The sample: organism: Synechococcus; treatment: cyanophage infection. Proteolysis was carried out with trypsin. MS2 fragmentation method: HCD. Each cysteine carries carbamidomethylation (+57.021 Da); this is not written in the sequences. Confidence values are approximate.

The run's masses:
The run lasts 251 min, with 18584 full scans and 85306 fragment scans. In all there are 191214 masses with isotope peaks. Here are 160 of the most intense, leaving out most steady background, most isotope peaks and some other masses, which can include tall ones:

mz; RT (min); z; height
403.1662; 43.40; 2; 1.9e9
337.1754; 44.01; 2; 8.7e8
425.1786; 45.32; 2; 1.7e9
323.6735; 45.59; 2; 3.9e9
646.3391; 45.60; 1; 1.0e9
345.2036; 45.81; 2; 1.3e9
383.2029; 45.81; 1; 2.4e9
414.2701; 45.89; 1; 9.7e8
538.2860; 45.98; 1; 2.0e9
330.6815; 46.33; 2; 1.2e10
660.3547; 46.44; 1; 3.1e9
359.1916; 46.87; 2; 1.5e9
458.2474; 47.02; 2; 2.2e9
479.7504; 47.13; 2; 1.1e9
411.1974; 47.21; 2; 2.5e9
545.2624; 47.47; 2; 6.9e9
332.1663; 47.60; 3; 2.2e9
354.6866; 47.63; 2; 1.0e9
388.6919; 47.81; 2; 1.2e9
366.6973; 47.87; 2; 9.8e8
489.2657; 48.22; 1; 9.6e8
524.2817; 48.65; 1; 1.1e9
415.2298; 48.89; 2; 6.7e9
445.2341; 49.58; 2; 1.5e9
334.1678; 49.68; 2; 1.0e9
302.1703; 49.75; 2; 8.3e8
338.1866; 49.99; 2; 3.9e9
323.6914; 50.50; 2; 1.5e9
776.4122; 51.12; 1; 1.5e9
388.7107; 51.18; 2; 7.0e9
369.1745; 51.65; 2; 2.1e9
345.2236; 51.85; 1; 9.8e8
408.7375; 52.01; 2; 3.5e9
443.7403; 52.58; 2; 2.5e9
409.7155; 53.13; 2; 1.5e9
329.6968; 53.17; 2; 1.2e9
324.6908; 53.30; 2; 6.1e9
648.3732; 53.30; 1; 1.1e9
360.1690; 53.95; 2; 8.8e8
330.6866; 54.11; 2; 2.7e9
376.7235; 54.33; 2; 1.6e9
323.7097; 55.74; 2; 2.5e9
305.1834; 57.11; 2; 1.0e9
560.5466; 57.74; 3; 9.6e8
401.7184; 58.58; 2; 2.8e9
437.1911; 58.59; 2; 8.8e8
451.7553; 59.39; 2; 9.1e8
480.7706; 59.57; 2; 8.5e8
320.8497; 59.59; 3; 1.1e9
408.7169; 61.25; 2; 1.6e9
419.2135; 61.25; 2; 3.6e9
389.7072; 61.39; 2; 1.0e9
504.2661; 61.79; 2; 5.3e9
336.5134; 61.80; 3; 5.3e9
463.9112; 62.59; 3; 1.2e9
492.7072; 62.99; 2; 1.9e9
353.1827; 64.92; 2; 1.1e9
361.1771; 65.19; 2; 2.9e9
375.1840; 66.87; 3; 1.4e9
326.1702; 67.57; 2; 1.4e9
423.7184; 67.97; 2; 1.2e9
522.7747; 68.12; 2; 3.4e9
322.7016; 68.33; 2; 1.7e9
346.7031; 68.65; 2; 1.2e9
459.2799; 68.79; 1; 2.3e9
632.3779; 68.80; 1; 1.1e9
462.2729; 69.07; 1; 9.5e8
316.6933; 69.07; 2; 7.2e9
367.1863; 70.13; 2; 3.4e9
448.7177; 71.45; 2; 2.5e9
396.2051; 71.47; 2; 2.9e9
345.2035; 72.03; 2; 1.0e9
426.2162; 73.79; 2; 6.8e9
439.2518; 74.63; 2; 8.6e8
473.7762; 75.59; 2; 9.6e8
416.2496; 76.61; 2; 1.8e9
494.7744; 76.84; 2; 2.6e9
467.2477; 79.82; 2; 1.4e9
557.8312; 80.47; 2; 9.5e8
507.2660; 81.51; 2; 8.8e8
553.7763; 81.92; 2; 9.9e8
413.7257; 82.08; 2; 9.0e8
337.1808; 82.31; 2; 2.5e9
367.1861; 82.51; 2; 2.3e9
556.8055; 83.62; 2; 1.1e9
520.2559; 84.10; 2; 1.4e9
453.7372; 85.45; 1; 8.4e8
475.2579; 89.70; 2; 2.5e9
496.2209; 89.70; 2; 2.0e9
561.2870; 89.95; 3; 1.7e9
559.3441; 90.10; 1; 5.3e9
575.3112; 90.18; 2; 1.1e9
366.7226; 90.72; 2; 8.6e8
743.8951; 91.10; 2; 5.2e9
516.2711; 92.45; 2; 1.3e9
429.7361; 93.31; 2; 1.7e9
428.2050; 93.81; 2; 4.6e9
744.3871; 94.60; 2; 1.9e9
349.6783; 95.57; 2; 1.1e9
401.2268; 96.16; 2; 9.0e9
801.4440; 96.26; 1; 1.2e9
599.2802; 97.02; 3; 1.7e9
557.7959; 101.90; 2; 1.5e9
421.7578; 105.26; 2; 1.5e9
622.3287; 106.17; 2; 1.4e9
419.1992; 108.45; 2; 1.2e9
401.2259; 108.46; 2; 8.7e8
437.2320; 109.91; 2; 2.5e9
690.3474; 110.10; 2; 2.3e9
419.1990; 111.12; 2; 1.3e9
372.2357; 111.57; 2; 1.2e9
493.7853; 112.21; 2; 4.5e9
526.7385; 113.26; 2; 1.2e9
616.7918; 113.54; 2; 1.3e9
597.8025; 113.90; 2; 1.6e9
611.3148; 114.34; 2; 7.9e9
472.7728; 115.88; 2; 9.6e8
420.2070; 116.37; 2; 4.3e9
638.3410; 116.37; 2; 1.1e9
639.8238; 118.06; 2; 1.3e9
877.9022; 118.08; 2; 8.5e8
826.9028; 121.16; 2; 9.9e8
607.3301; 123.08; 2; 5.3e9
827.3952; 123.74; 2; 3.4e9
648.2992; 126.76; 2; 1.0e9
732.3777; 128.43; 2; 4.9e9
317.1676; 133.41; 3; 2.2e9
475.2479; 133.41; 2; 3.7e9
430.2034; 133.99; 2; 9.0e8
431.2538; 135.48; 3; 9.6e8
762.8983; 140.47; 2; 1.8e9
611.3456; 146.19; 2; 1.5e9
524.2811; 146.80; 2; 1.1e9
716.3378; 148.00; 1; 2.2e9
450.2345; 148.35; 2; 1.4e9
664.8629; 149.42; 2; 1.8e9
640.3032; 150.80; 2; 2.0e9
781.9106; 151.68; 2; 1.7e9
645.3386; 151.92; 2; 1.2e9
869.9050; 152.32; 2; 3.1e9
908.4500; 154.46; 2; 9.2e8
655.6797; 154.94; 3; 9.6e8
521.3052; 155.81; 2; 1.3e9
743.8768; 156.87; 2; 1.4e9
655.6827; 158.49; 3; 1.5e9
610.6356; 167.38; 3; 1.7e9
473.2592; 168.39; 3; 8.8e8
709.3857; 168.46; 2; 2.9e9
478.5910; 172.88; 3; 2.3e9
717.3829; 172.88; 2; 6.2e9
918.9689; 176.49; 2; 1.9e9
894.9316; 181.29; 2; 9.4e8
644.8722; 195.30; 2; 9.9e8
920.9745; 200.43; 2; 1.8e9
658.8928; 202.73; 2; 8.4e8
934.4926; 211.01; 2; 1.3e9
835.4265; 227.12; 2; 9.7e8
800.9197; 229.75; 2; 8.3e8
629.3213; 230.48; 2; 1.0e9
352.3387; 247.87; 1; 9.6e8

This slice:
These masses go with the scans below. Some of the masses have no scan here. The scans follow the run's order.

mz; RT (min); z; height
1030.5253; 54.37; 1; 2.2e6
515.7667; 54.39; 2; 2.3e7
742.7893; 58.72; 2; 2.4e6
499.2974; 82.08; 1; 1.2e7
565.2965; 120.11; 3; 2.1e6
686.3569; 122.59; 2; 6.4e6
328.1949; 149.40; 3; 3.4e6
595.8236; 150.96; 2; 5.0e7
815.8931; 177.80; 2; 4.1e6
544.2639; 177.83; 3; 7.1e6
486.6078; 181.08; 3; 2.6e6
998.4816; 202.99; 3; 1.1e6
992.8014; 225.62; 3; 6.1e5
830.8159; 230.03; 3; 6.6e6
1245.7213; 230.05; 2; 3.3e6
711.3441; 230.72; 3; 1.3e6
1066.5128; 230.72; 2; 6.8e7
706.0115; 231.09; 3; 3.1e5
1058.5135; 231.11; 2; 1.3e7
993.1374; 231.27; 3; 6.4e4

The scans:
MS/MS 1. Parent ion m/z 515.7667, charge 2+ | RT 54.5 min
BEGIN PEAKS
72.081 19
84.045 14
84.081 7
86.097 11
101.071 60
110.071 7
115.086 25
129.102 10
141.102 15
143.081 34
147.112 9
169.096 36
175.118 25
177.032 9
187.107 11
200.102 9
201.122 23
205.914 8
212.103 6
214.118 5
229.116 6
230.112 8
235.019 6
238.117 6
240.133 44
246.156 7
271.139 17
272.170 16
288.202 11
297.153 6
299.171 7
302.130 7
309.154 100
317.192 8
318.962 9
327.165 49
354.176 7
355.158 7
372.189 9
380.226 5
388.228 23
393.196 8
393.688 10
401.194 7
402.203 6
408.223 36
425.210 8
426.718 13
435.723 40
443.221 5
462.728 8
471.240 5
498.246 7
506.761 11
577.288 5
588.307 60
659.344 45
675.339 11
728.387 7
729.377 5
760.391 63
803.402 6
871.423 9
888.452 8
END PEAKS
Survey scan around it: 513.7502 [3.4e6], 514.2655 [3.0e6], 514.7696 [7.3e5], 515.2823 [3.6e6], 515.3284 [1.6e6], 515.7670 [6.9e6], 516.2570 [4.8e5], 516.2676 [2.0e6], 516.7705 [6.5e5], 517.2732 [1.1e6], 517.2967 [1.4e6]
Interpretation: AAQTAAEAAAR (prob. 99%)
Peak assignments: 175.118 y1, 246.156 y2, 317.192 y3, 388.228 y4, 588.307 y6, 659.344 y7, 760.391 y8, 888.452 y9, 143.081 b2, 271.139 b3, 372.189 b4, 443.221 b5, 871.423 y9-NH3, 435.723 y9-H2O^2, 471.240 y10-H2O^2, 354.176 b4-H2O, 355.158 b4-NH3, 425.210 b5-H2O, 115.086 a2, 506.761 precursor-H2O^2, 214.118 int. AAA, 84.045 immonium E-H2O, 101.071 immonium Q

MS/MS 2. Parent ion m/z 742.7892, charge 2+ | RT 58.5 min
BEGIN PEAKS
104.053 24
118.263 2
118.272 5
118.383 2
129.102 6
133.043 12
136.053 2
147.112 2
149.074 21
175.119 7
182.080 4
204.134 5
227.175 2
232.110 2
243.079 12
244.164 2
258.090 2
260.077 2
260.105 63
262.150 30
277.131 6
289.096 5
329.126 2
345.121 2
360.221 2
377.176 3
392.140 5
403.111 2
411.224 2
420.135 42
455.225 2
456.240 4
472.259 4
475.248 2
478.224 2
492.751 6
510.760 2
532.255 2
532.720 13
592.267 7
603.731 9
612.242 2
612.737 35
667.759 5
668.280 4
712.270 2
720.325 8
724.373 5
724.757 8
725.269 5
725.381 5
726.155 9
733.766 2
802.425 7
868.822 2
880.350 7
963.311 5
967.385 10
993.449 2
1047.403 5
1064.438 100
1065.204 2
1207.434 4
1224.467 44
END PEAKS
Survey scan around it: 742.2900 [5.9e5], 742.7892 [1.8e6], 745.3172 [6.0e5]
Interpretation: MQCPSCQNTDSR picked at isotope +1 (prob. 99%)
Peak assignments: 175.119 y1, 262.150 y2, 377.176 y3, 478.224 y4, 592.267 y5, 720.325 y6, 880.350 y7, 967.385 y8, 1064.438 y9, 532.720 y9^2, 1224.467 y10, 612.737 y10^2, 260.105 b2, 420.135 b3, 1047.403 y9-NH3, 1207.434 y10-NH3, 603.731 y10-H2O^2, 667.759 y11-H2O^2, 243.079 b2-NH3, 403.111 b3-NH3, 232.110 a2, 392.140 a3, 258.090 int. CP, 289.096 int. QC, 345.121 int. CPS, 104.053 immonium M, 133.043 immonium C(cam)

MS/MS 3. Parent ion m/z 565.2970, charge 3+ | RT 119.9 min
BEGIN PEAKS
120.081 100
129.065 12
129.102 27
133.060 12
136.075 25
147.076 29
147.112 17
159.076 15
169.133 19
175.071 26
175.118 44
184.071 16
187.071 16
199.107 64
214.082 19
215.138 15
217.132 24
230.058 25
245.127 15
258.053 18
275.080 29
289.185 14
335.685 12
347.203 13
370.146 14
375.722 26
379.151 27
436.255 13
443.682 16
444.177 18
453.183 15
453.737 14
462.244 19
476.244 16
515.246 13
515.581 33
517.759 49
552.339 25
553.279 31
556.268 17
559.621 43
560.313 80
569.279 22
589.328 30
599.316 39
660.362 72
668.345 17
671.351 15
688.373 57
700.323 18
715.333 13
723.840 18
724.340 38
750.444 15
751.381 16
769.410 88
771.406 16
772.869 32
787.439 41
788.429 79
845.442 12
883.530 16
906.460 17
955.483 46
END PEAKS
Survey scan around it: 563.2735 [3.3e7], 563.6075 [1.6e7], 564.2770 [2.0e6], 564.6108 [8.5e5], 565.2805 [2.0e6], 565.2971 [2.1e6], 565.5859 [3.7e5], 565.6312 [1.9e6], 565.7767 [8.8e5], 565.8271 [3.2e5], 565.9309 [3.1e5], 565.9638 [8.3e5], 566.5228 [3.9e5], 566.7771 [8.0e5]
Interpretation: RWPDLAQHTLEATR (prob. 90%)
Peak assignments: 175.118 y1, 347.203 y3, 476.244 y4, 589.328 y5, 955.483 y8, 668.345 b5, 553.279 b9^2, 751.381 b13-H2O^2, 559.621 precursor-NH3^3

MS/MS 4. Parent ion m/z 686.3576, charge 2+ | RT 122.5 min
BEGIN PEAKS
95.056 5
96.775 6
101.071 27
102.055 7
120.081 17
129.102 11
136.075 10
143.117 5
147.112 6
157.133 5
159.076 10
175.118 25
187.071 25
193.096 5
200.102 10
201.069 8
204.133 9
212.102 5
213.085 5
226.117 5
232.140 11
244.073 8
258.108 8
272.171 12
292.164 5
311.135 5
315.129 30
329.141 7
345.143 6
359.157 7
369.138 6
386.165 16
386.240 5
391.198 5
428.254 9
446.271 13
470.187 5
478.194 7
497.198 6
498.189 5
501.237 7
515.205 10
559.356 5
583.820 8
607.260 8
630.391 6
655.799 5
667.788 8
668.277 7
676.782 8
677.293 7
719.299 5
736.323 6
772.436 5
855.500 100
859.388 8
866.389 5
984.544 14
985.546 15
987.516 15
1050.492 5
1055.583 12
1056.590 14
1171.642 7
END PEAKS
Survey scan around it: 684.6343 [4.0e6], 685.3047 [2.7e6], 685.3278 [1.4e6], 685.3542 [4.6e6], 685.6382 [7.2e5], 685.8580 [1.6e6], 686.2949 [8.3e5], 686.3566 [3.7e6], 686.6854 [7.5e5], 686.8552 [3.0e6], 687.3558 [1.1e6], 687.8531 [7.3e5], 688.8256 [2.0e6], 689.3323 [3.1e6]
Interpretation: GEQAEPQALSLAR picked at isotope +2 (prob. 99%)
Peak assignments: 175.118 y1, 446.271 y4, 559.356 y5, 630.391 y6, 855.500 y8, 428.254 y8^2, 984.544 y9, 1055.583 y10, 187.071 b2, 315.129 b3, 386.165 b4, 515.205 b5, 369.138 b4-NH3, 497.198 b5-H2O, 159.076 a2, 200.102 int. QA, 226.117 int. PQ, 258.108 int. EQ, 101.071 immonium Q, 102.055 immonium E, 985.546 y9 M+1, 1056.590 y10 M+1

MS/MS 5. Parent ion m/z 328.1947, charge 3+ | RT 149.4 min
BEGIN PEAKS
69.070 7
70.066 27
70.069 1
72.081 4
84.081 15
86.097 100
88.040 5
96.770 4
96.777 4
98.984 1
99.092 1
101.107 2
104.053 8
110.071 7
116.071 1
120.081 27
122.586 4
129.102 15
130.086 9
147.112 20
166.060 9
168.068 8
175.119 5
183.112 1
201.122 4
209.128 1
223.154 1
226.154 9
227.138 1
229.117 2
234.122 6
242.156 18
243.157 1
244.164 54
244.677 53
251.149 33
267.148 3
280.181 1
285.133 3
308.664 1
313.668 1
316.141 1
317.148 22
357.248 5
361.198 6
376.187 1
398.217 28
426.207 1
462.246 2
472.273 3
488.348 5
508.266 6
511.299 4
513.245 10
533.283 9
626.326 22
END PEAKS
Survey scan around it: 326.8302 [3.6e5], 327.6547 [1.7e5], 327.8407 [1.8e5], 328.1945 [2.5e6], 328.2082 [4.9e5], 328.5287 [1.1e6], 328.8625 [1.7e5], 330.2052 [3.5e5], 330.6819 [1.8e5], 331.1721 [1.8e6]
Interpretation: IHFLDIPK (prob. 99%)
Peak assignments: 147.112 y1, 244.164 y2, 122.586 y2^2, 357.248 y3, 472.273 y4, 251.149 b2, 398.217 b3, 511.299 b4, 626.326 b5, 313.668 b5^2, 129.102 y1-H2O, 130.086 y1-NH3, 226.154 y2-H2O, 227.138 y2-NH3, 223.154 a2, 201.122 int. LD-CO, 229.117 int. LD, 285.133 int. HF, 376.187 int. FLD, 513.245 int. HFLD, 70.066 immonium P, 84.081 immonium K-NH3, 86.097 immonium L/I, 88.040 immonium D, 101.107 immonium K, 110.071 immonium H, 120.081 immonium F

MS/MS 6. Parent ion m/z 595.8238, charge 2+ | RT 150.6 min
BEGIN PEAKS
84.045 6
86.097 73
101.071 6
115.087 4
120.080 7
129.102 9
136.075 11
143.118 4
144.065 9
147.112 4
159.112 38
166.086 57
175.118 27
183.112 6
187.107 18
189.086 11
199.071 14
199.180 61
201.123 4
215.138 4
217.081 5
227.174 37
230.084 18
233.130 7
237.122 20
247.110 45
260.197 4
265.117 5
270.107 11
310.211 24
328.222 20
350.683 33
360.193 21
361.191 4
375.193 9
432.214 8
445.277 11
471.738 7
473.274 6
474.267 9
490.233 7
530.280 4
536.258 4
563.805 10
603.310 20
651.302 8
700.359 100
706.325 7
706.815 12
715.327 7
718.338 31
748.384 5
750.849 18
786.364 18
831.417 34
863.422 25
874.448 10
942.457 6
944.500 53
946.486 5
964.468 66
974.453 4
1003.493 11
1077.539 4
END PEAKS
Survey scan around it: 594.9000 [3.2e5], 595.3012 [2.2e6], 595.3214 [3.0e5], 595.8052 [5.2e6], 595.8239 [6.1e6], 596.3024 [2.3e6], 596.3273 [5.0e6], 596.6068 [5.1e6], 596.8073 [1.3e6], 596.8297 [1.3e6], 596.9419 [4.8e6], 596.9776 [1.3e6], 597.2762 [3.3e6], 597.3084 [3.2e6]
Interpretation: LLTYPELADR (prob. 99%)
Peak assignments: 175.118 y1, 474.267 y4, 603.310 y5, 700.359 y6, 350.683 y6^2, 863.422 y7, 432.214 y7^2, 964.468 y8, 227.174 b2, 328.222 b3, 530.280 y9-H2O^2, 310.211 b3-H2O, 473.274 b4-H2O, 199.180 a2, 215.138 int. LT, 237.122 int. TY-CO, 265.117 int. TY, 84.045 immonium E-H2O, 86.097 immonium L/I, 136.075 immonium Y
Probably co-isolated: VM(+15.99)IIDLDAER [z=2] - 247.110 b2, 360.193 b3, 718.338 y6, 831.417 y7, 944.500 y8

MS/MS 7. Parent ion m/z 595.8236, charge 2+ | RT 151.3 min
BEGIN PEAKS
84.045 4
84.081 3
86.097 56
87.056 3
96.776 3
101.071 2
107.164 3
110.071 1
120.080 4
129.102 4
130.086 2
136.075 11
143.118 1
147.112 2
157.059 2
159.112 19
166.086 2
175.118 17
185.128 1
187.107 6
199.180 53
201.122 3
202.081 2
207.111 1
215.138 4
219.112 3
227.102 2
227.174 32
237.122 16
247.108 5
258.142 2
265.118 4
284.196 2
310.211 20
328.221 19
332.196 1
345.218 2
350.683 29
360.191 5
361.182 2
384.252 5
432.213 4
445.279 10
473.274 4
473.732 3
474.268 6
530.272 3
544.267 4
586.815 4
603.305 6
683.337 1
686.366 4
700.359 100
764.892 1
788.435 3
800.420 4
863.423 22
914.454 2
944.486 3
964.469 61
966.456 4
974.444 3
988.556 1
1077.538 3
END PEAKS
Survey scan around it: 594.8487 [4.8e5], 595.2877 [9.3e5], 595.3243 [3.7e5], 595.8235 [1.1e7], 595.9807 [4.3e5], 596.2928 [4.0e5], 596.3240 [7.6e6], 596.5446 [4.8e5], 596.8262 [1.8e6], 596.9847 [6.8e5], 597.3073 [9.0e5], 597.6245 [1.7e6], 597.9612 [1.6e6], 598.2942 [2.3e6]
The same precursor as scan 6. Shared peaks include that scan's y1, y4, y5, y6, y6^2, y7, y7^2 and y8.
Interpretation: LLTYPELADR (prob. 99%)
Peak assignments: 175.118 y1, 361.182 y3, 474.268 y4, 603.305 y5, 700.359 y6, 350.683 y6^2, 863.423 y7, 432.213 y7^2, 964.469 y8, 227.174 b2, 328.221 b3, 683.337 y6-NH3, 473.732 y8-H2O^2, 530.272 y9-H2O^2, 310.211 b3-H2O, 473.274 b4-H2O, 199.180 a2, 586.815 precursor-H2O^2, 185.128 int. LA, 215.138 int. LT, 227.102 int. PE, 237.122 int. TY-CO, 247.108 int. TY-H2O, 265.118 int. TY, 84.045 immonium E-H2O, 86.097 immonium L/I, 136.075 immonium Y

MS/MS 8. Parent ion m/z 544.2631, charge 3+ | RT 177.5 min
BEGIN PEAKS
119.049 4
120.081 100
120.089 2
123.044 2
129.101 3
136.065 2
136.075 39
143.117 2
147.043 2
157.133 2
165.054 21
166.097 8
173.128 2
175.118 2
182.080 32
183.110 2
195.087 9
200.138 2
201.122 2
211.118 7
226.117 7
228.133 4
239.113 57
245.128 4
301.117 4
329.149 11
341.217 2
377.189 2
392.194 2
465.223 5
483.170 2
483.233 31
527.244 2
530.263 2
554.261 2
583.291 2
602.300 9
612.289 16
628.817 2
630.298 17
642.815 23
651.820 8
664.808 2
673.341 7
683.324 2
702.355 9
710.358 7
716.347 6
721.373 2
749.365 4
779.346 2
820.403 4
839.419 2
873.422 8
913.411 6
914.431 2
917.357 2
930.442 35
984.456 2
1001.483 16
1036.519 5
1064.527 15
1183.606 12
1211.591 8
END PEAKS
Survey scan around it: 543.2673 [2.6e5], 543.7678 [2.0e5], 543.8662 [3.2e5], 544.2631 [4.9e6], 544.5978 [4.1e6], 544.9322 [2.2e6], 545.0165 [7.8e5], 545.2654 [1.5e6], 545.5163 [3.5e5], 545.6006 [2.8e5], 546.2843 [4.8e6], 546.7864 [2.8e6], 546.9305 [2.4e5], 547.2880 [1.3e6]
Interpretation: HTPFFAGYRPQFY (prob. 99%)
Peak assignments: 182.080 y1, 329.149 y2, 554.261 y4, 710.358 y5, 873.422 y6, 930.442 y7, 1001.483 y8, 239.113 b2, 483.233 b4, 630.298 b5, 651.820 b11^2, 913.411 y7-NH3, 984.456 y8-NH3, 465.223 b4-H2O, 612.289 b5-H2O, 683.324 b6-H2O, 530.263 b9-H2O^2, 642.815 b11-H2O^2, 716.347 b12-H2O^2, 211.118 a2, 226.117 int. PQ, 245.128 int. PF, 377.189 int. GYR, 392.194 int. PFF, 120.081 immonium F, 136.075 immonium Y

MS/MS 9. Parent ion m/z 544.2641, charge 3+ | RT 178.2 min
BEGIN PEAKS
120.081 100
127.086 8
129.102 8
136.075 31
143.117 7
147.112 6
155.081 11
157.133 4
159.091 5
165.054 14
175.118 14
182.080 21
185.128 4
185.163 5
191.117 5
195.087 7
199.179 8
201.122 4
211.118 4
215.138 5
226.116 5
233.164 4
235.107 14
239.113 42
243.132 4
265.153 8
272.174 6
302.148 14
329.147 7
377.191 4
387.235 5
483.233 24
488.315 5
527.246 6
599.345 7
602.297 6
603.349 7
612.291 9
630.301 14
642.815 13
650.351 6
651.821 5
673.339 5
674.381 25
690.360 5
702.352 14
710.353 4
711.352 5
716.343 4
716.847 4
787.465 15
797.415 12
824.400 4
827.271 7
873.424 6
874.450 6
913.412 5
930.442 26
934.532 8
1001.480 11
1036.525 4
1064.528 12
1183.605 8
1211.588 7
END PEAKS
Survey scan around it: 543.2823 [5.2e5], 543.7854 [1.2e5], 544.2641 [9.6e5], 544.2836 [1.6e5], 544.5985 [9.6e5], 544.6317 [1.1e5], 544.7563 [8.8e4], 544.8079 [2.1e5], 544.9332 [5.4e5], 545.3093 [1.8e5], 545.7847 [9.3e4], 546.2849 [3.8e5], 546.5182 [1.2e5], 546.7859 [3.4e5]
The same precursor as scan 8. Shared peaks include scan 8's b5, b11^2, y1, y2, y5, y6, y7 and y8.
Interpretation: HTPFFAGYRPQFY (prob. 99%)
Peak assignments: 182.080 y1, 329.147 y2, 710.353 y5, 873.424 y6, 930.442 y7, 1001.480 y8, 239.113 b2, 483.233 b4, 630.301 b5, 651.821 b11^2, 913.412 y7-NH3, 612.291 b5-H2O, 642.815 b11-H2O^2, 716.343 b12-H2O^2, 716.847 b12-NH3^2, 211.118 a2, 226.116 int. PQ, 377.191 int. GYR, 120.081 immonium F, 136.075 immonium Y

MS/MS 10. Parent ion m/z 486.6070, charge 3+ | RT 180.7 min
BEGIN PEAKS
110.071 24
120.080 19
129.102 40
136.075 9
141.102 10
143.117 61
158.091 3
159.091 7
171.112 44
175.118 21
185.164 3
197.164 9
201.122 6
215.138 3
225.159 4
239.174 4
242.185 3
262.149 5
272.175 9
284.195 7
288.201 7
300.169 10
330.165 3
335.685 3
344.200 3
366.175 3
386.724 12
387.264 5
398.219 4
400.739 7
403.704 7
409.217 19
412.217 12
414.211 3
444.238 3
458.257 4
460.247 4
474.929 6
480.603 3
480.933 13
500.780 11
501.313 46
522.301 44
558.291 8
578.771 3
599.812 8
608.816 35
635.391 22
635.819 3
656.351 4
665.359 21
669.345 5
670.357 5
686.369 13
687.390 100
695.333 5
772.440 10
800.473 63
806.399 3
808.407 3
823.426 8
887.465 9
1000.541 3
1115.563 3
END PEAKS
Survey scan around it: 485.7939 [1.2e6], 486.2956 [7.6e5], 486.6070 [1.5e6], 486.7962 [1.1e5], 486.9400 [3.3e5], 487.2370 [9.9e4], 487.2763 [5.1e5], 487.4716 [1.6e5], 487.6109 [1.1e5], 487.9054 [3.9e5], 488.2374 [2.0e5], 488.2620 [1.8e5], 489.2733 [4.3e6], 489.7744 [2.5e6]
Interpretation: KLTDIDHLLFSR (prob. 99%)
Peak assignments: 175.118 y1, 262.149 y2, 409.217 y3, 522.301 y4, 635.391 y5, 772.440 y6, 386.724 y6^2, 887.465 y7, 444.238 y7^2, 500.780 y8^2, 558.291 y9^2, 608.816 y10^2, 665.359 y11^2, 242.185 b2, 458.257 b4, 686.369 b6, 823.426 b7, 412.217 b7^2, 158.091 y1-NH3, 599.812 y10-H2O^2, 656.351 y11-H2O^2, 225.159 b2-NH3, 669.345 b6-NH3, 806.399 b7-NH3, 403.704 b7-NH3^2, 460.247 b8-NH3^2, 480.603 precursor-H2O^3, 480.933 precursor-NH3^3, 215.138 int. LT, 330.165 int. LTD, 366.175 int. IDH, 110.071 immonium H, 120.080 immonium F

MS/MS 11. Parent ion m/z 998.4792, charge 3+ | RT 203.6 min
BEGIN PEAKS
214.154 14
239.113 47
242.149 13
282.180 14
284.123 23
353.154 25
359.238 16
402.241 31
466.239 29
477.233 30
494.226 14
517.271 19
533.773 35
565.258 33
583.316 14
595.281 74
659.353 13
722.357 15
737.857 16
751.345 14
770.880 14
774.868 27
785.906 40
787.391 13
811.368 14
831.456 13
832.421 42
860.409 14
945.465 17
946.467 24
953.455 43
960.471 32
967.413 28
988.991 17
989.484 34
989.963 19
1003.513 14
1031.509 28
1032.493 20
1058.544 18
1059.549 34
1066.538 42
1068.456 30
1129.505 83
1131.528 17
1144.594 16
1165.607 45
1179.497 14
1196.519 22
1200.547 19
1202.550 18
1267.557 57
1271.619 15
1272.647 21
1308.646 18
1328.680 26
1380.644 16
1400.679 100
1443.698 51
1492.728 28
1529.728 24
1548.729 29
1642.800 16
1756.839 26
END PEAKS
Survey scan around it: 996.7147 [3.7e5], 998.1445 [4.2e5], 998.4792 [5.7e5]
Interpretation: QIEDAFGVSAAASAGVVM(+15.99)AAPGAAGGGDAAEEK picked at isotope +2 (prob. 45%); alternatively other (prob. 55%)
Peak assignments: 1129.505 y13, 565.258 y13^2, 1200.547 y14, 242.149 b2, 860.409 b8, 214.154 a2, 832.421 a8

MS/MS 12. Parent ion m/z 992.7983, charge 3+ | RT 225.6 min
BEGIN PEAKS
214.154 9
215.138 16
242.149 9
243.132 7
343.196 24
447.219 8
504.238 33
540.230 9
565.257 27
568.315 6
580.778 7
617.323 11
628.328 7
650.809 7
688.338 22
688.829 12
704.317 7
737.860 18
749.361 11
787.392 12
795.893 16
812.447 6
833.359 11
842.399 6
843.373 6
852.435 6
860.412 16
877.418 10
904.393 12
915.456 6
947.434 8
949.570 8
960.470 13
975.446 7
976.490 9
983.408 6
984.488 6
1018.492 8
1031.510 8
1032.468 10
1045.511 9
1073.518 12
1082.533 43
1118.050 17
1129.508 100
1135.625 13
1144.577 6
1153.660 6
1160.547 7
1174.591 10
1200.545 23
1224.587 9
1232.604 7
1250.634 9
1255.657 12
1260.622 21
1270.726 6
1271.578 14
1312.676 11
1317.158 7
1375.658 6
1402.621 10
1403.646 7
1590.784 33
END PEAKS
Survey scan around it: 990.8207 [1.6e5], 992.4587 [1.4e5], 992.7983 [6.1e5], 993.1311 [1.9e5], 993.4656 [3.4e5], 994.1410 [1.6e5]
Interpretation: QIEDAFGVSAAASAGVVMAAPGAAGGGDAAEEK picked at isotope +1 (prob. 90%)
Peak assignments: 833.359 y9, 904.393 y10, 975.446 y11, 1032.468 y12, 1129.508 y13, 565.257 y13^2, 1200.545 y14, 1271.578 y15, 1402.621 y16, 242.149 b2, 704.317 b6, 860.412 b8, 947.434 b9, 1018.492 b10, 1160.547 b12, 1375.658 b15, 540.230 b5-NH3, 842.399 b8-H2O, 843.373 b8-NH3, 214.154 a2, 343.196 a3

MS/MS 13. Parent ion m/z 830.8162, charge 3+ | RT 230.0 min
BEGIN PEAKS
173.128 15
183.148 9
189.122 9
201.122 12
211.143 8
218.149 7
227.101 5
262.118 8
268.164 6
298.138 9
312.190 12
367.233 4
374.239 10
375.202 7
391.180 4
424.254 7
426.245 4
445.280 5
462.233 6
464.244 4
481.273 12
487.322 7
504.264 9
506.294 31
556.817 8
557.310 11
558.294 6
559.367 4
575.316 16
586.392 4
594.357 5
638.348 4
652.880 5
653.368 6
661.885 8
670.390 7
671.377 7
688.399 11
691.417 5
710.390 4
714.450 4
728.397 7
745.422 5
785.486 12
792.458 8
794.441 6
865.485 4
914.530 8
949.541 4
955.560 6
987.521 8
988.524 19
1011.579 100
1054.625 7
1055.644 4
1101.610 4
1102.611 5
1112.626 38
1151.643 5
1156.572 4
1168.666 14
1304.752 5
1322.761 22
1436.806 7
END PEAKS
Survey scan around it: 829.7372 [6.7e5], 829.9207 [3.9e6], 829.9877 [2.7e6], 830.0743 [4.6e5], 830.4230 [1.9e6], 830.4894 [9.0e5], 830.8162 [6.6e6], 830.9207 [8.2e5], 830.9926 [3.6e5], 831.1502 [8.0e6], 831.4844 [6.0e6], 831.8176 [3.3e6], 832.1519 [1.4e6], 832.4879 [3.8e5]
Interpretation: TVFNLLGPLVNPLTPEAQVLGVAK (prob. 99%)
Peak assignments: 218.149 y2, 374.239 y4, 487.322 y5, 586.392 y6, 714.450 y7, 785.486 y8, 914.530 y9, 1011.579 y10, 506.294 y10^2, 1112.626 y11, 556.817 y11^2, 1322.761 y13, 661.885 y13^2, 1436.806 y14, 201.122 b2, 462.233 b4, 575.316 b5, 688.399 b6, 745.422 b7, 955.560 b9, 1054.625 b10, 1168.666 b11, 1304.752 y13-H2O, 652.880 y13-H2O^2, 653.368 y13-NH3^2, 710.390 y14-NH3^2, 557.310 b5-H2O, 558.294 b5-NH3, 670.390 b6-H2O, 671.377 b6-NH3, 728.397 b7-NH3, 1151.643 b11-NH3, 173.128 a2, 183.148 int. PL-CO, 211.143 int. PL, 227.101 int. PE, 262.118 int. FN, 268.164 int. LGP, 298.138 int. PEA, 312.190 int. PLT, 367.233 int. GPLV, 375.202 int. FNL, 424.254 int. PLVN, 638.348 int. PEAQVL

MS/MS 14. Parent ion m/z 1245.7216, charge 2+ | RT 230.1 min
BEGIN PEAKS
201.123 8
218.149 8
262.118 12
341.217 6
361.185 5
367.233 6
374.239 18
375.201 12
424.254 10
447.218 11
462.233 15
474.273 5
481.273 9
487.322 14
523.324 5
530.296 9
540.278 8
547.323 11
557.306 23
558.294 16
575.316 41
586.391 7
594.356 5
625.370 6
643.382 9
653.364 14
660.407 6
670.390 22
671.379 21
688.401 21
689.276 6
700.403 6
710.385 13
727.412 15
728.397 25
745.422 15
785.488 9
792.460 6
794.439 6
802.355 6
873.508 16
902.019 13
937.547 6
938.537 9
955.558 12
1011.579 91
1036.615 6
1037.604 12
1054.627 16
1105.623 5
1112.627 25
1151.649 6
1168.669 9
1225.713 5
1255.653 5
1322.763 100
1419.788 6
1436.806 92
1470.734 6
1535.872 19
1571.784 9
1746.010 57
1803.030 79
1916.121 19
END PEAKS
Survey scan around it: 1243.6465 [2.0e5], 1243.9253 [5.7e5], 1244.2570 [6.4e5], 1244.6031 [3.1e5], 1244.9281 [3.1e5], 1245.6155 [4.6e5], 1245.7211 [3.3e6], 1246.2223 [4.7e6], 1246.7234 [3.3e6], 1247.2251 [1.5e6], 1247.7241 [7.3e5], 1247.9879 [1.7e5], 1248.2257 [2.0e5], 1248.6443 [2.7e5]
Same neutral mass as scan 13, at another charge and at about the same time. Shared peaks include scan 13's y4, y5, y6, y8, y10, y11, y13 and y14.
Interpretation: TVFNLLGPLVNPLTPEAQVLGVAK (prob. 99%)
Peak assignments: 218.149 y2, 374.239 y4, 487.322 y5, 586.391 y6, 785.488 y8, 1011.579 y10, 1112.627 y11, 1225.713 y12, 1322.763 y13, 1436.806 y14, 1535.872 y15, 1746.010 y17, 873.508 y17^2, 1803.030 y18, 902.019 y18^2, 1916.121 y19, 201.123 b2, 462.233 b4, 575.316 b5, 688.401 b6, 745.422 b7, 955.558 b9, 1054.627 b10, 1168.669 b11, 1419.788 y14-NH3, 557.306 b5-H2O, 558.294 b5-NH3, 670.390 b6-H2O, 671.379 b6-NH3, 727.412 b7-H2O, 728.397 b7-NH3, 937.547 b9-H2O, 938.537 b9-NH3, 1036.615 b10-H2O, 1037.604 b10-NH3, 1151.649 b11-NH3, 547.323 a5, 660.407 a6, 262.118 int. FN, 341.217 int. NLL, 361.185 int. VFN, 367.233 int. GPLV, 375.201 int. FNL, 424.254 int. PLVN, 474.273 int. VFNL

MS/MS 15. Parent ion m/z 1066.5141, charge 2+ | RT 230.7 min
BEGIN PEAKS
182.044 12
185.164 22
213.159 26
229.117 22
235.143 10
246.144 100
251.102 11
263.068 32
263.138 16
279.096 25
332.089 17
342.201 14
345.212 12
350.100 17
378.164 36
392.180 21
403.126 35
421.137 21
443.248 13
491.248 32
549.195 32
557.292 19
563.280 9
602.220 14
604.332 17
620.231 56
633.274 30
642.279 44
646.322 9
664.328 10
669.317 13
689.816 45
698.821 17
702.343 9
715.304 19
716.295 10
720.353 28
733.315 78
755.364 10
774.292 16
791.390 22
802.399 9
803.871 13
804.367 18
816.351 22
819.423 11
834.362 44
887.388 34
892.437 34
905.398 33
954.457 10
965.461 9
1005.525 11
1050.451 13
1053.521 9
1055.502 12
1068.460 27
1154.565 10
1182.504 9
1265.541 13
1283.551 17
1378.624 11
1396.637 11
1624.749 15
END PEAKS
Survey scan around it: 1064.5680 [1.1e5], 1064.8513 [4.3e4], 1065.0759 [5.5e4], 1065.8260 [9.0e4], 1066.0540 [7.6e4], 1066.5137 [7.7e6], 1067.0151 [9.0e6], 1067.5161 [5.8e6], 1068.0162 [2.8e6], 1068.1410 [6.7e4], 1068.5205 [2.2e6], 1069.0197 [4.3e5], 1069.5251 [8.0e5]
Interpretation: DM(+15.99)SAQALTAYNTLLDYVIN (prob. 99%)
Peak assignments: 246.144 y2, 345.212 y3, 263.068 b2, 350.100 b3, 421.137 b4, 549.195 b5, 620.231 b6, 733.315 b7, 834.362 b8, 905.398 b9, 1068.460 b10, 1182.504 b11, 1283.551 b12, 1396.637 b13, 1624.749 b15, 229.117 y2-NH3, 491.248 y4-NH3, 332.089 b3-H2O, 403.126 b4-H2O, 602.220 b6-H2O, 669.317 b7-CH4SO, 715.304 b7-H2O, 716.295 b7-NH3, 816.351 b8-H2O, 887.388 b9-H2O, 1050.451 b10-H2O, 1265.541 b12-H2O, 1378.624 b13-H2O, 185.164 int. VI-CO, 213.159 int. VI, 235.143 int. YV-CO, 251.102 int. DY-CO, 263.138 int. YV, 279.096 int. DY, 342.201 int. LLD, 378.164 int. DYV, 392.180 int. LDY, 443.248 int. TLLD

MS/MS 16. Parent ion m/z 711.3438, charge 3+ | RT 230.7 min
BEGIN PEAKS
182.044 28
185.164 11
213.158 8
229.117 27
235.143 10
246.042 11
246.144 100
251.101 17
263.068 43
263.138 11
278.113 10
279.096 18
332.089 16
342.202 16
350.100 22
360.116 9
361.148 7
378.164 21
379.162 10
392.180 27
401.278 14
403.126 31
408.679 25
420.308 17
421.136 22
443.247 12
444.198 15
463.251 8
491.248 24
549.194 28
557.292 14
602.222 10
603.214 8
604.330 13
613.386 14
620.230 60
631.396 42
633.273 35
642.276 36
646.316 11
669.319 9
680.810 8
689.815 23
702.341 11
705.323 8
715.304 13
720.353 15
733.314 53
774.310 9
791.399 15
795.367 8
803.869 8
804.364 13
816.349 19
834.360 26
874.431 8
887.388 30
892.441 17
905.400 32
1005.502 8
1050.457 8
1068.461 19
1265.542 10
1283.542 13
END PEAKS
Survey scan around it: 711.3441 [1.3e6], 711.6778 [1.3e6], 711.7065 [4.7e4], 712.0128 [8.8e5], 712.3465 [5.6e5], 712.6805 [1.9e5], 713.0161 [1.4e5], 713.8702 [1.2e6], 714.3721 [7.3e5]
The same neutral mass as scan 15, in a different charge state and at about the same time. Recurring here: scan 15's b5, b6, b7, b8, b9, b10, b12 and y2.
Interpretation: DM(+15.99)SAQALTAYNTLLDYVIN (prob. 99%)
Peak assignments: 246.144 y2, 263.068 b2, 350.100 b3, 421.136 b4, 549.194 b5, 620.230 b6, 733.314 b7, 834.360 b8, 905.400 b9, 1068.461 b10, 1283.542 b12, 229.117 y2-NH3, 491.248 y4-NH3, 332.089 b3-H2O, 403.126 b4-H2O, 602.222 b6-H2O, 669.319 b7-CH4SO, 715.304 b7-H2O, 816.349 b8-H2O, 887.388 b9-H2O, 1050.457 b10-H2O, 1265.542 b12-H2O, 705.323 a7, 185.164 int. VI-CO, 213.158 int. VI, 235.143 int. YV-CO, 251.101 int. DY-CO, 263.138 int. YV, 278.113 int. YN, 279.096 int. DY, 342.202 int. LLD, 361.148 int. YNT-H2O, 378.164 int. DYV, 379.162 int. YNT, 392.180 int. LDY, 443.247 int. TLLD

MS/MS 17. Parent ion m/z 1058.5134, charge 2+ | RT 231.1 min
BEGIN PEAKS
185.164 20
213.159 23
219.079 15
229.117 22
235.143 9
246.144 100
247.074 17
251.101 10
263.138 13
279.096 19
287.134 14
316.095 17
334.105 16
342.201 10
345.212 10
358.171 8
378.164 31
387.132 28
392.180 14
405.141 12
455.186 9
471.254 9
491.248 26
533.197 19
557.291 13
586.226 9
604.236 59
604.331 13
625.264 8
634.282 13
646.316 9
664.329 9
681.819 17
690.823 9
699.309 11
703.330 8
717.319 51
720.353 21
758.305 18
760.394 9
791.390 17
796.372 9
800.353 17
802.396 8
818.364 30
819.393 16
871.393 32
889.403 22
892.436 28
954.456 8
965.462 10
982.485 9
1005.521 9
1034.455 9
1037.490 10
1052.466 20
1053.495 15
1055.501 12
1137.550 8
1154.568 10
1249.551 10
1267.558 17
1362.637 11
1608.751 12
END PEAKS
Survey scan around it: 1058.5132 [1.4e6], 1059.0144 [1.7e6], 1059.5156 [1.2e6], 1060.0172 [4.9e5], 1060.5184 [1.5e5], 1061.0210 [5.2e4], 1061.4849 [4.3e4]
Against scan 16, the neutral mass is about 16.00 Da lighter. Shared peaks include that scan's y2. Moved by the same mass: scan 16's b2 to 247.074, b3 to 334.105, b4 to 405.141, b5 to 533.197, b6 to 604.236.
Interpretation: DMSAQALTAYNTLLDYVIN (prob. 99%)
Peak assignments: 246.144 y2, 345.212 y3, 247.074 b2, 334.105 b3, 405.141 b4, 533.197 b5, 604.236 b6, 717.319 b7, 818.364 b8, 889.403 b9, 1052.466 b10, 1267.558 b12, 1608.751 b15, 229.117 y2-NH3, 491.248 y4-NH3, 316.095 b3-H2O, 387.132 b4-H2O, 586.226 b6-H2O, 699.309 b7-H2O, 800.353 b8-H2O, 871.393 b9-H2O, 1034.455 b10-H2O, 1249.551 b12-H2O, 1362.637 b13-H2O, 219.079 a2, 185.164 int. VI-CO, 213.159 int. VI, 235.143 int. YV-CO, 251.101 int. DY-CO, 263.138 int. YV, 279.096 int. DY, 287.134 int. SAQ, 342.201 int. LLD, 358.171 int. SAQA, 378.164 int. DYV, 392.180 int. LDY

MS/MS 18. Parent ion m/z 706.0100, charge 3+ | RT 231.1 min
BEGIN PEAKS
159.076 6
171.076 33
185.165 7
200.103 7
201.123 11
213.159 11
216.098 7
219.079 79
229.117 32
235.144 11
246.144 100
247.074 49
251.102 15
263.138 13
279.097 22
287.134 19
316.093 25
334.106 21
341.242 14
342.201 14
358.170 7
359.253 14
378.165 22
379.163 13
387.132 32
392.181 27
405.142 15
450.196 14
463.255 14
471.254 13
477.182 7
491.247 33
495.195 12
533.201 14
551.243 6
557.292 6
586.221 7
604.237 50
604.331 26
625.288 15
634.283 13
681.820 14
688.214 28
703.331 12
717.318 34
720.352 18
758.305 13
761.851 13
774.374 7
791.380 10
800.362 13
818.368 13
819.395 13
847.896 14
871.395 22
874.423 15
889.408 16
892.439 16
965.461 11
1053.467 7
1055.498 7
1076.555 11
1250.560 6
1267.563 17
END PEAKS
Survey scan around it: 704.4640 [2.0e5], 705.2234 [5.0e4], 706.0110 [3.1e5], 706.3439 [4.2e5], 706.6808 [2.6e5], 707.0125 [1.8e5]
Same neutral mass as scan 17, at another charge and at about the same time. The peaks in common include scan 17's b4, b5, b6, b7, b8, b9, b12 and y2.
Interpretation: DMSAQALTAYNTLLDYVIN (prob. 99%)
Peak assignments: 246.144 y2, 247.074 b2, 334.106 b3, 405.142 b4, 533.201 b5, 604.237 b6, 717.318 b7, 818.368 b8, 889.408 b9, 1267.563 b12, 229.117 y2-NH3, 491.247 y4-NH3, 316.093 b3-H2O, 387.132 b4-H2O, 586.221 b6-H2O, 800.362 b8-H2O, 871.395 b9-H2O, 219.079 a2, 159.076 int. SA, 185.165 int. VI-CO, 200.103 int. AQ, 213.159 int. VI, 216.098 int. NT, 235.144 int. YV-CO, 251.102 int. DY-CO, 263.138 int. YV, 279.097 int. DY, 287.134 int. SAQ, 342.201 int. LLD, 358.170 int. SAQA, 378.165 int. DYV, 392.181 int. LDY, 450.196 int. TAYN

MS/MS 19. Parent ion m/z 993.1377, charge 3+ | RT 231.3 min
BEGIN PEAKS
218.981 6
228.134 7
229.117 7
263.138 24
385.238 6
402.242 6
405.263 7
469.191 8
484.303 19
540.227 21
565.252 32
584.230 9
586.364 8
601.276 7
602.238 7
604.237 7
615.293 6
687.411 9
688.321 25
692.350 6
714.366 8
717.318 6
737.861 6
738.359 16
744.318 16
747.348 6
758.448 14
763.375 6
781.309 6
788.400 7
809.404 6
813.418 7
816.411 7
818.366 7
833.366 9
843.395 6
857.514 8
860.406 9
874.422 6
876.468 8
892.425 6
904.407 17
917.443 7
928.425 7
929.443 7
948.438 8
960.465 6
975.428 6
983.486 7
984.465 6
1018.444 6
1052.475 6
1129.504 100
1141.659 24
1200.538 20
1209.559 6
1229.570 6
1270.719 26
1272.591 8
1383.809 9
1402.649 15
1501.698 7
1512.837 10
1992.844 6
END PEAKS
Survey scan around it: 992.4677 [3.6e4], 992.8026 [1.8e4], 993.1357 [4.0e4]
Interpretation: QIEDAFGVSAAASAGVVMAAPGAAGGGDAAEEK picked at isotope +2 (prob. 90%)
Peak assignments: 833.366 y9, 904.407 y10, 975.428 y11, 1129.504 y13, 565.252 y13^2, 1200.538 y14, 1402.649 y16, 1501.698 y17, 860.406 b8, 469.191 b4-NH3, 540.227 b5-NH3, 744.318 b7-NH3, 843.395 b8-NH3, 929.443 b9-H2O, 1229.570 b13-H2O, 228.134 int. AGV

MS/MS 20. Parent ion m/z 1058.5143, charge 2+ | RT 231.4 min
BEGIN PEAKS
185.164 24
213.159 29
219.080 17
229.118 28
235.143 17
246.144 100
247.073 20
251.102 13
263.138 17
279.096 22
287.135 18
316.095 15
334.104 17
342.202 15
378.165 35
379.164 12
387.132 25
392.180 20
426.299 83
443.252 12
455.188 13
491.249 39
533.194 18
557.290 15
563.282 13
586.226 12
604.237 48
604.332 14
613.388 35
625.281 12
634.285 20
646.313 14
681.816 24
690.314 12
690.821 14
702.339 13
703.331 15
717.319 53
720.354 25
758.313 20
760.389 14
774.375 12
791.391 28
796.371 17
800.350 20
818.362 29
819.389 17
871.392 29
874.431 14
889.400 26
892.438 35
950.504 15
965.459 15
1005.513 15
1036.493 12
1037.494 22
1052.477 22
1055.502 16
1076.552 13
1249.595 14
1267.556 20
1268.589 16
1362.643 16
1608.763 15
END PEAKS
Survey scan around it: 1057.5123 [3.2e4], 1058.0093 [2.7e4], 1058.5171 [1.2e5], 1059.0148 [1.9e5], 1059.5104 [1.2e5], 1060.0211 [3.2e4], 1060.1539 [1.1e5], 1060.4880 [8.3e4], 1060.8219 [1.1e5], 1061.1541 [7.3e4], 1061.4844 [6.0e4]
The same precursor as scan 17 and at about the same time. Shared peaks include scan 17's b6, b7, b8, b9, b10, b12, b15 and y2.
Interpretation: DMSAQALTAYNTLLDYVIN (prob. 99%)
Peak assignments: 246.144 y2, 950.504 y8, 247.073 b2, 334.104 b3, 533.194 b5, 604.237 b6, 717.319 b7, 818.362 b8, 889.400 b9, 1052.477 b10, 1267.556 b12, 1608.763 b15, 229.118 y2-NH3, 491.249 y4-NH3, 316.095 b3-H2O, 387.132 b4-H2O, 586.226 b6-H2O, 800.350 b8-H2O, 871.392 b9-H2O, 1362.643 b13-H2O, 219.080 a2, 185.164 int. VI-CO, 213.159 int. VI, 235.143 int. YV-CO, 251.102 int. DY-CO, 263.138 int. YV, 279.096 int. DY, 287.135 int. SAQ, 342.202 int. LLD, 378.165 int. DYV, 392.180 int. LDY

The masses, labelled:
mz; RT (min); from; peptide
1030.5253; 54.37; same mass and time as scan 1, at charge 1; AAQTAAEAAAR
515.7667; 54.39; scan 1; AAQTAAEAAAR
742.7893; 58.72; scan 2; MQCPSCQNTDSR picked at isotope +1
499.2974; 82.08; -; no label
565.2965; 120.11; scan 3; RWPDLAQHTLEATR
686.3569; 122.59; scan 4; GEQAEPQALSLAR picked at isotope +2
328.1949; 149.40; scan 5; IHFLDIPK
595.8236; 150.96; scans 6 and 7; LLTYPELADR
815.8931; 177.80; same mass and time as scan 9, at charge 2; HTPFFAGYRPQFY
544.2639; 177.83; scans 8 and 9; HTPFFAGYRPQFY
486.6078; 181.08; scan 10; KLTDIDHLLFSR
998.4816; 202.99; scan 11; QIEDAFGVSAAASAGVVM(+15.99)AAPGAAGGGDAAEEK picked at isotope +2 (only a guess)
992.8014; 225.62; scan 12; QIEDAFGVSAAASAGVVMAAPGAAGGGDAAEEK picked at isotope +1
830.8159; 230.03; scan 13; TVFNLLGPLVNPLTPEAQVLGVAK
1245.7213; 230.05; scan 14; TVFNLLGPLVNPLTPEAQVLGVAK
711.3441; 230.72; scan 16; DM(+15.99)SAQALTAYNTLLDYVIN
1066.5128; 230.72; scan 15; DM(+15.99)SAQALTAYNTLLDYVIN
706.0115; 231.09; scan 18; DMSAQALTAYNTLLDYVIN
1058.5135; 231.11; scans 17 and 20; DMSAQALTAYNTLLDYVIN
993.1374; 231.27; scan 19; QIEDAFGVSAAASAGVVMAAPGAAGGGDAAEEK picked at isotope +2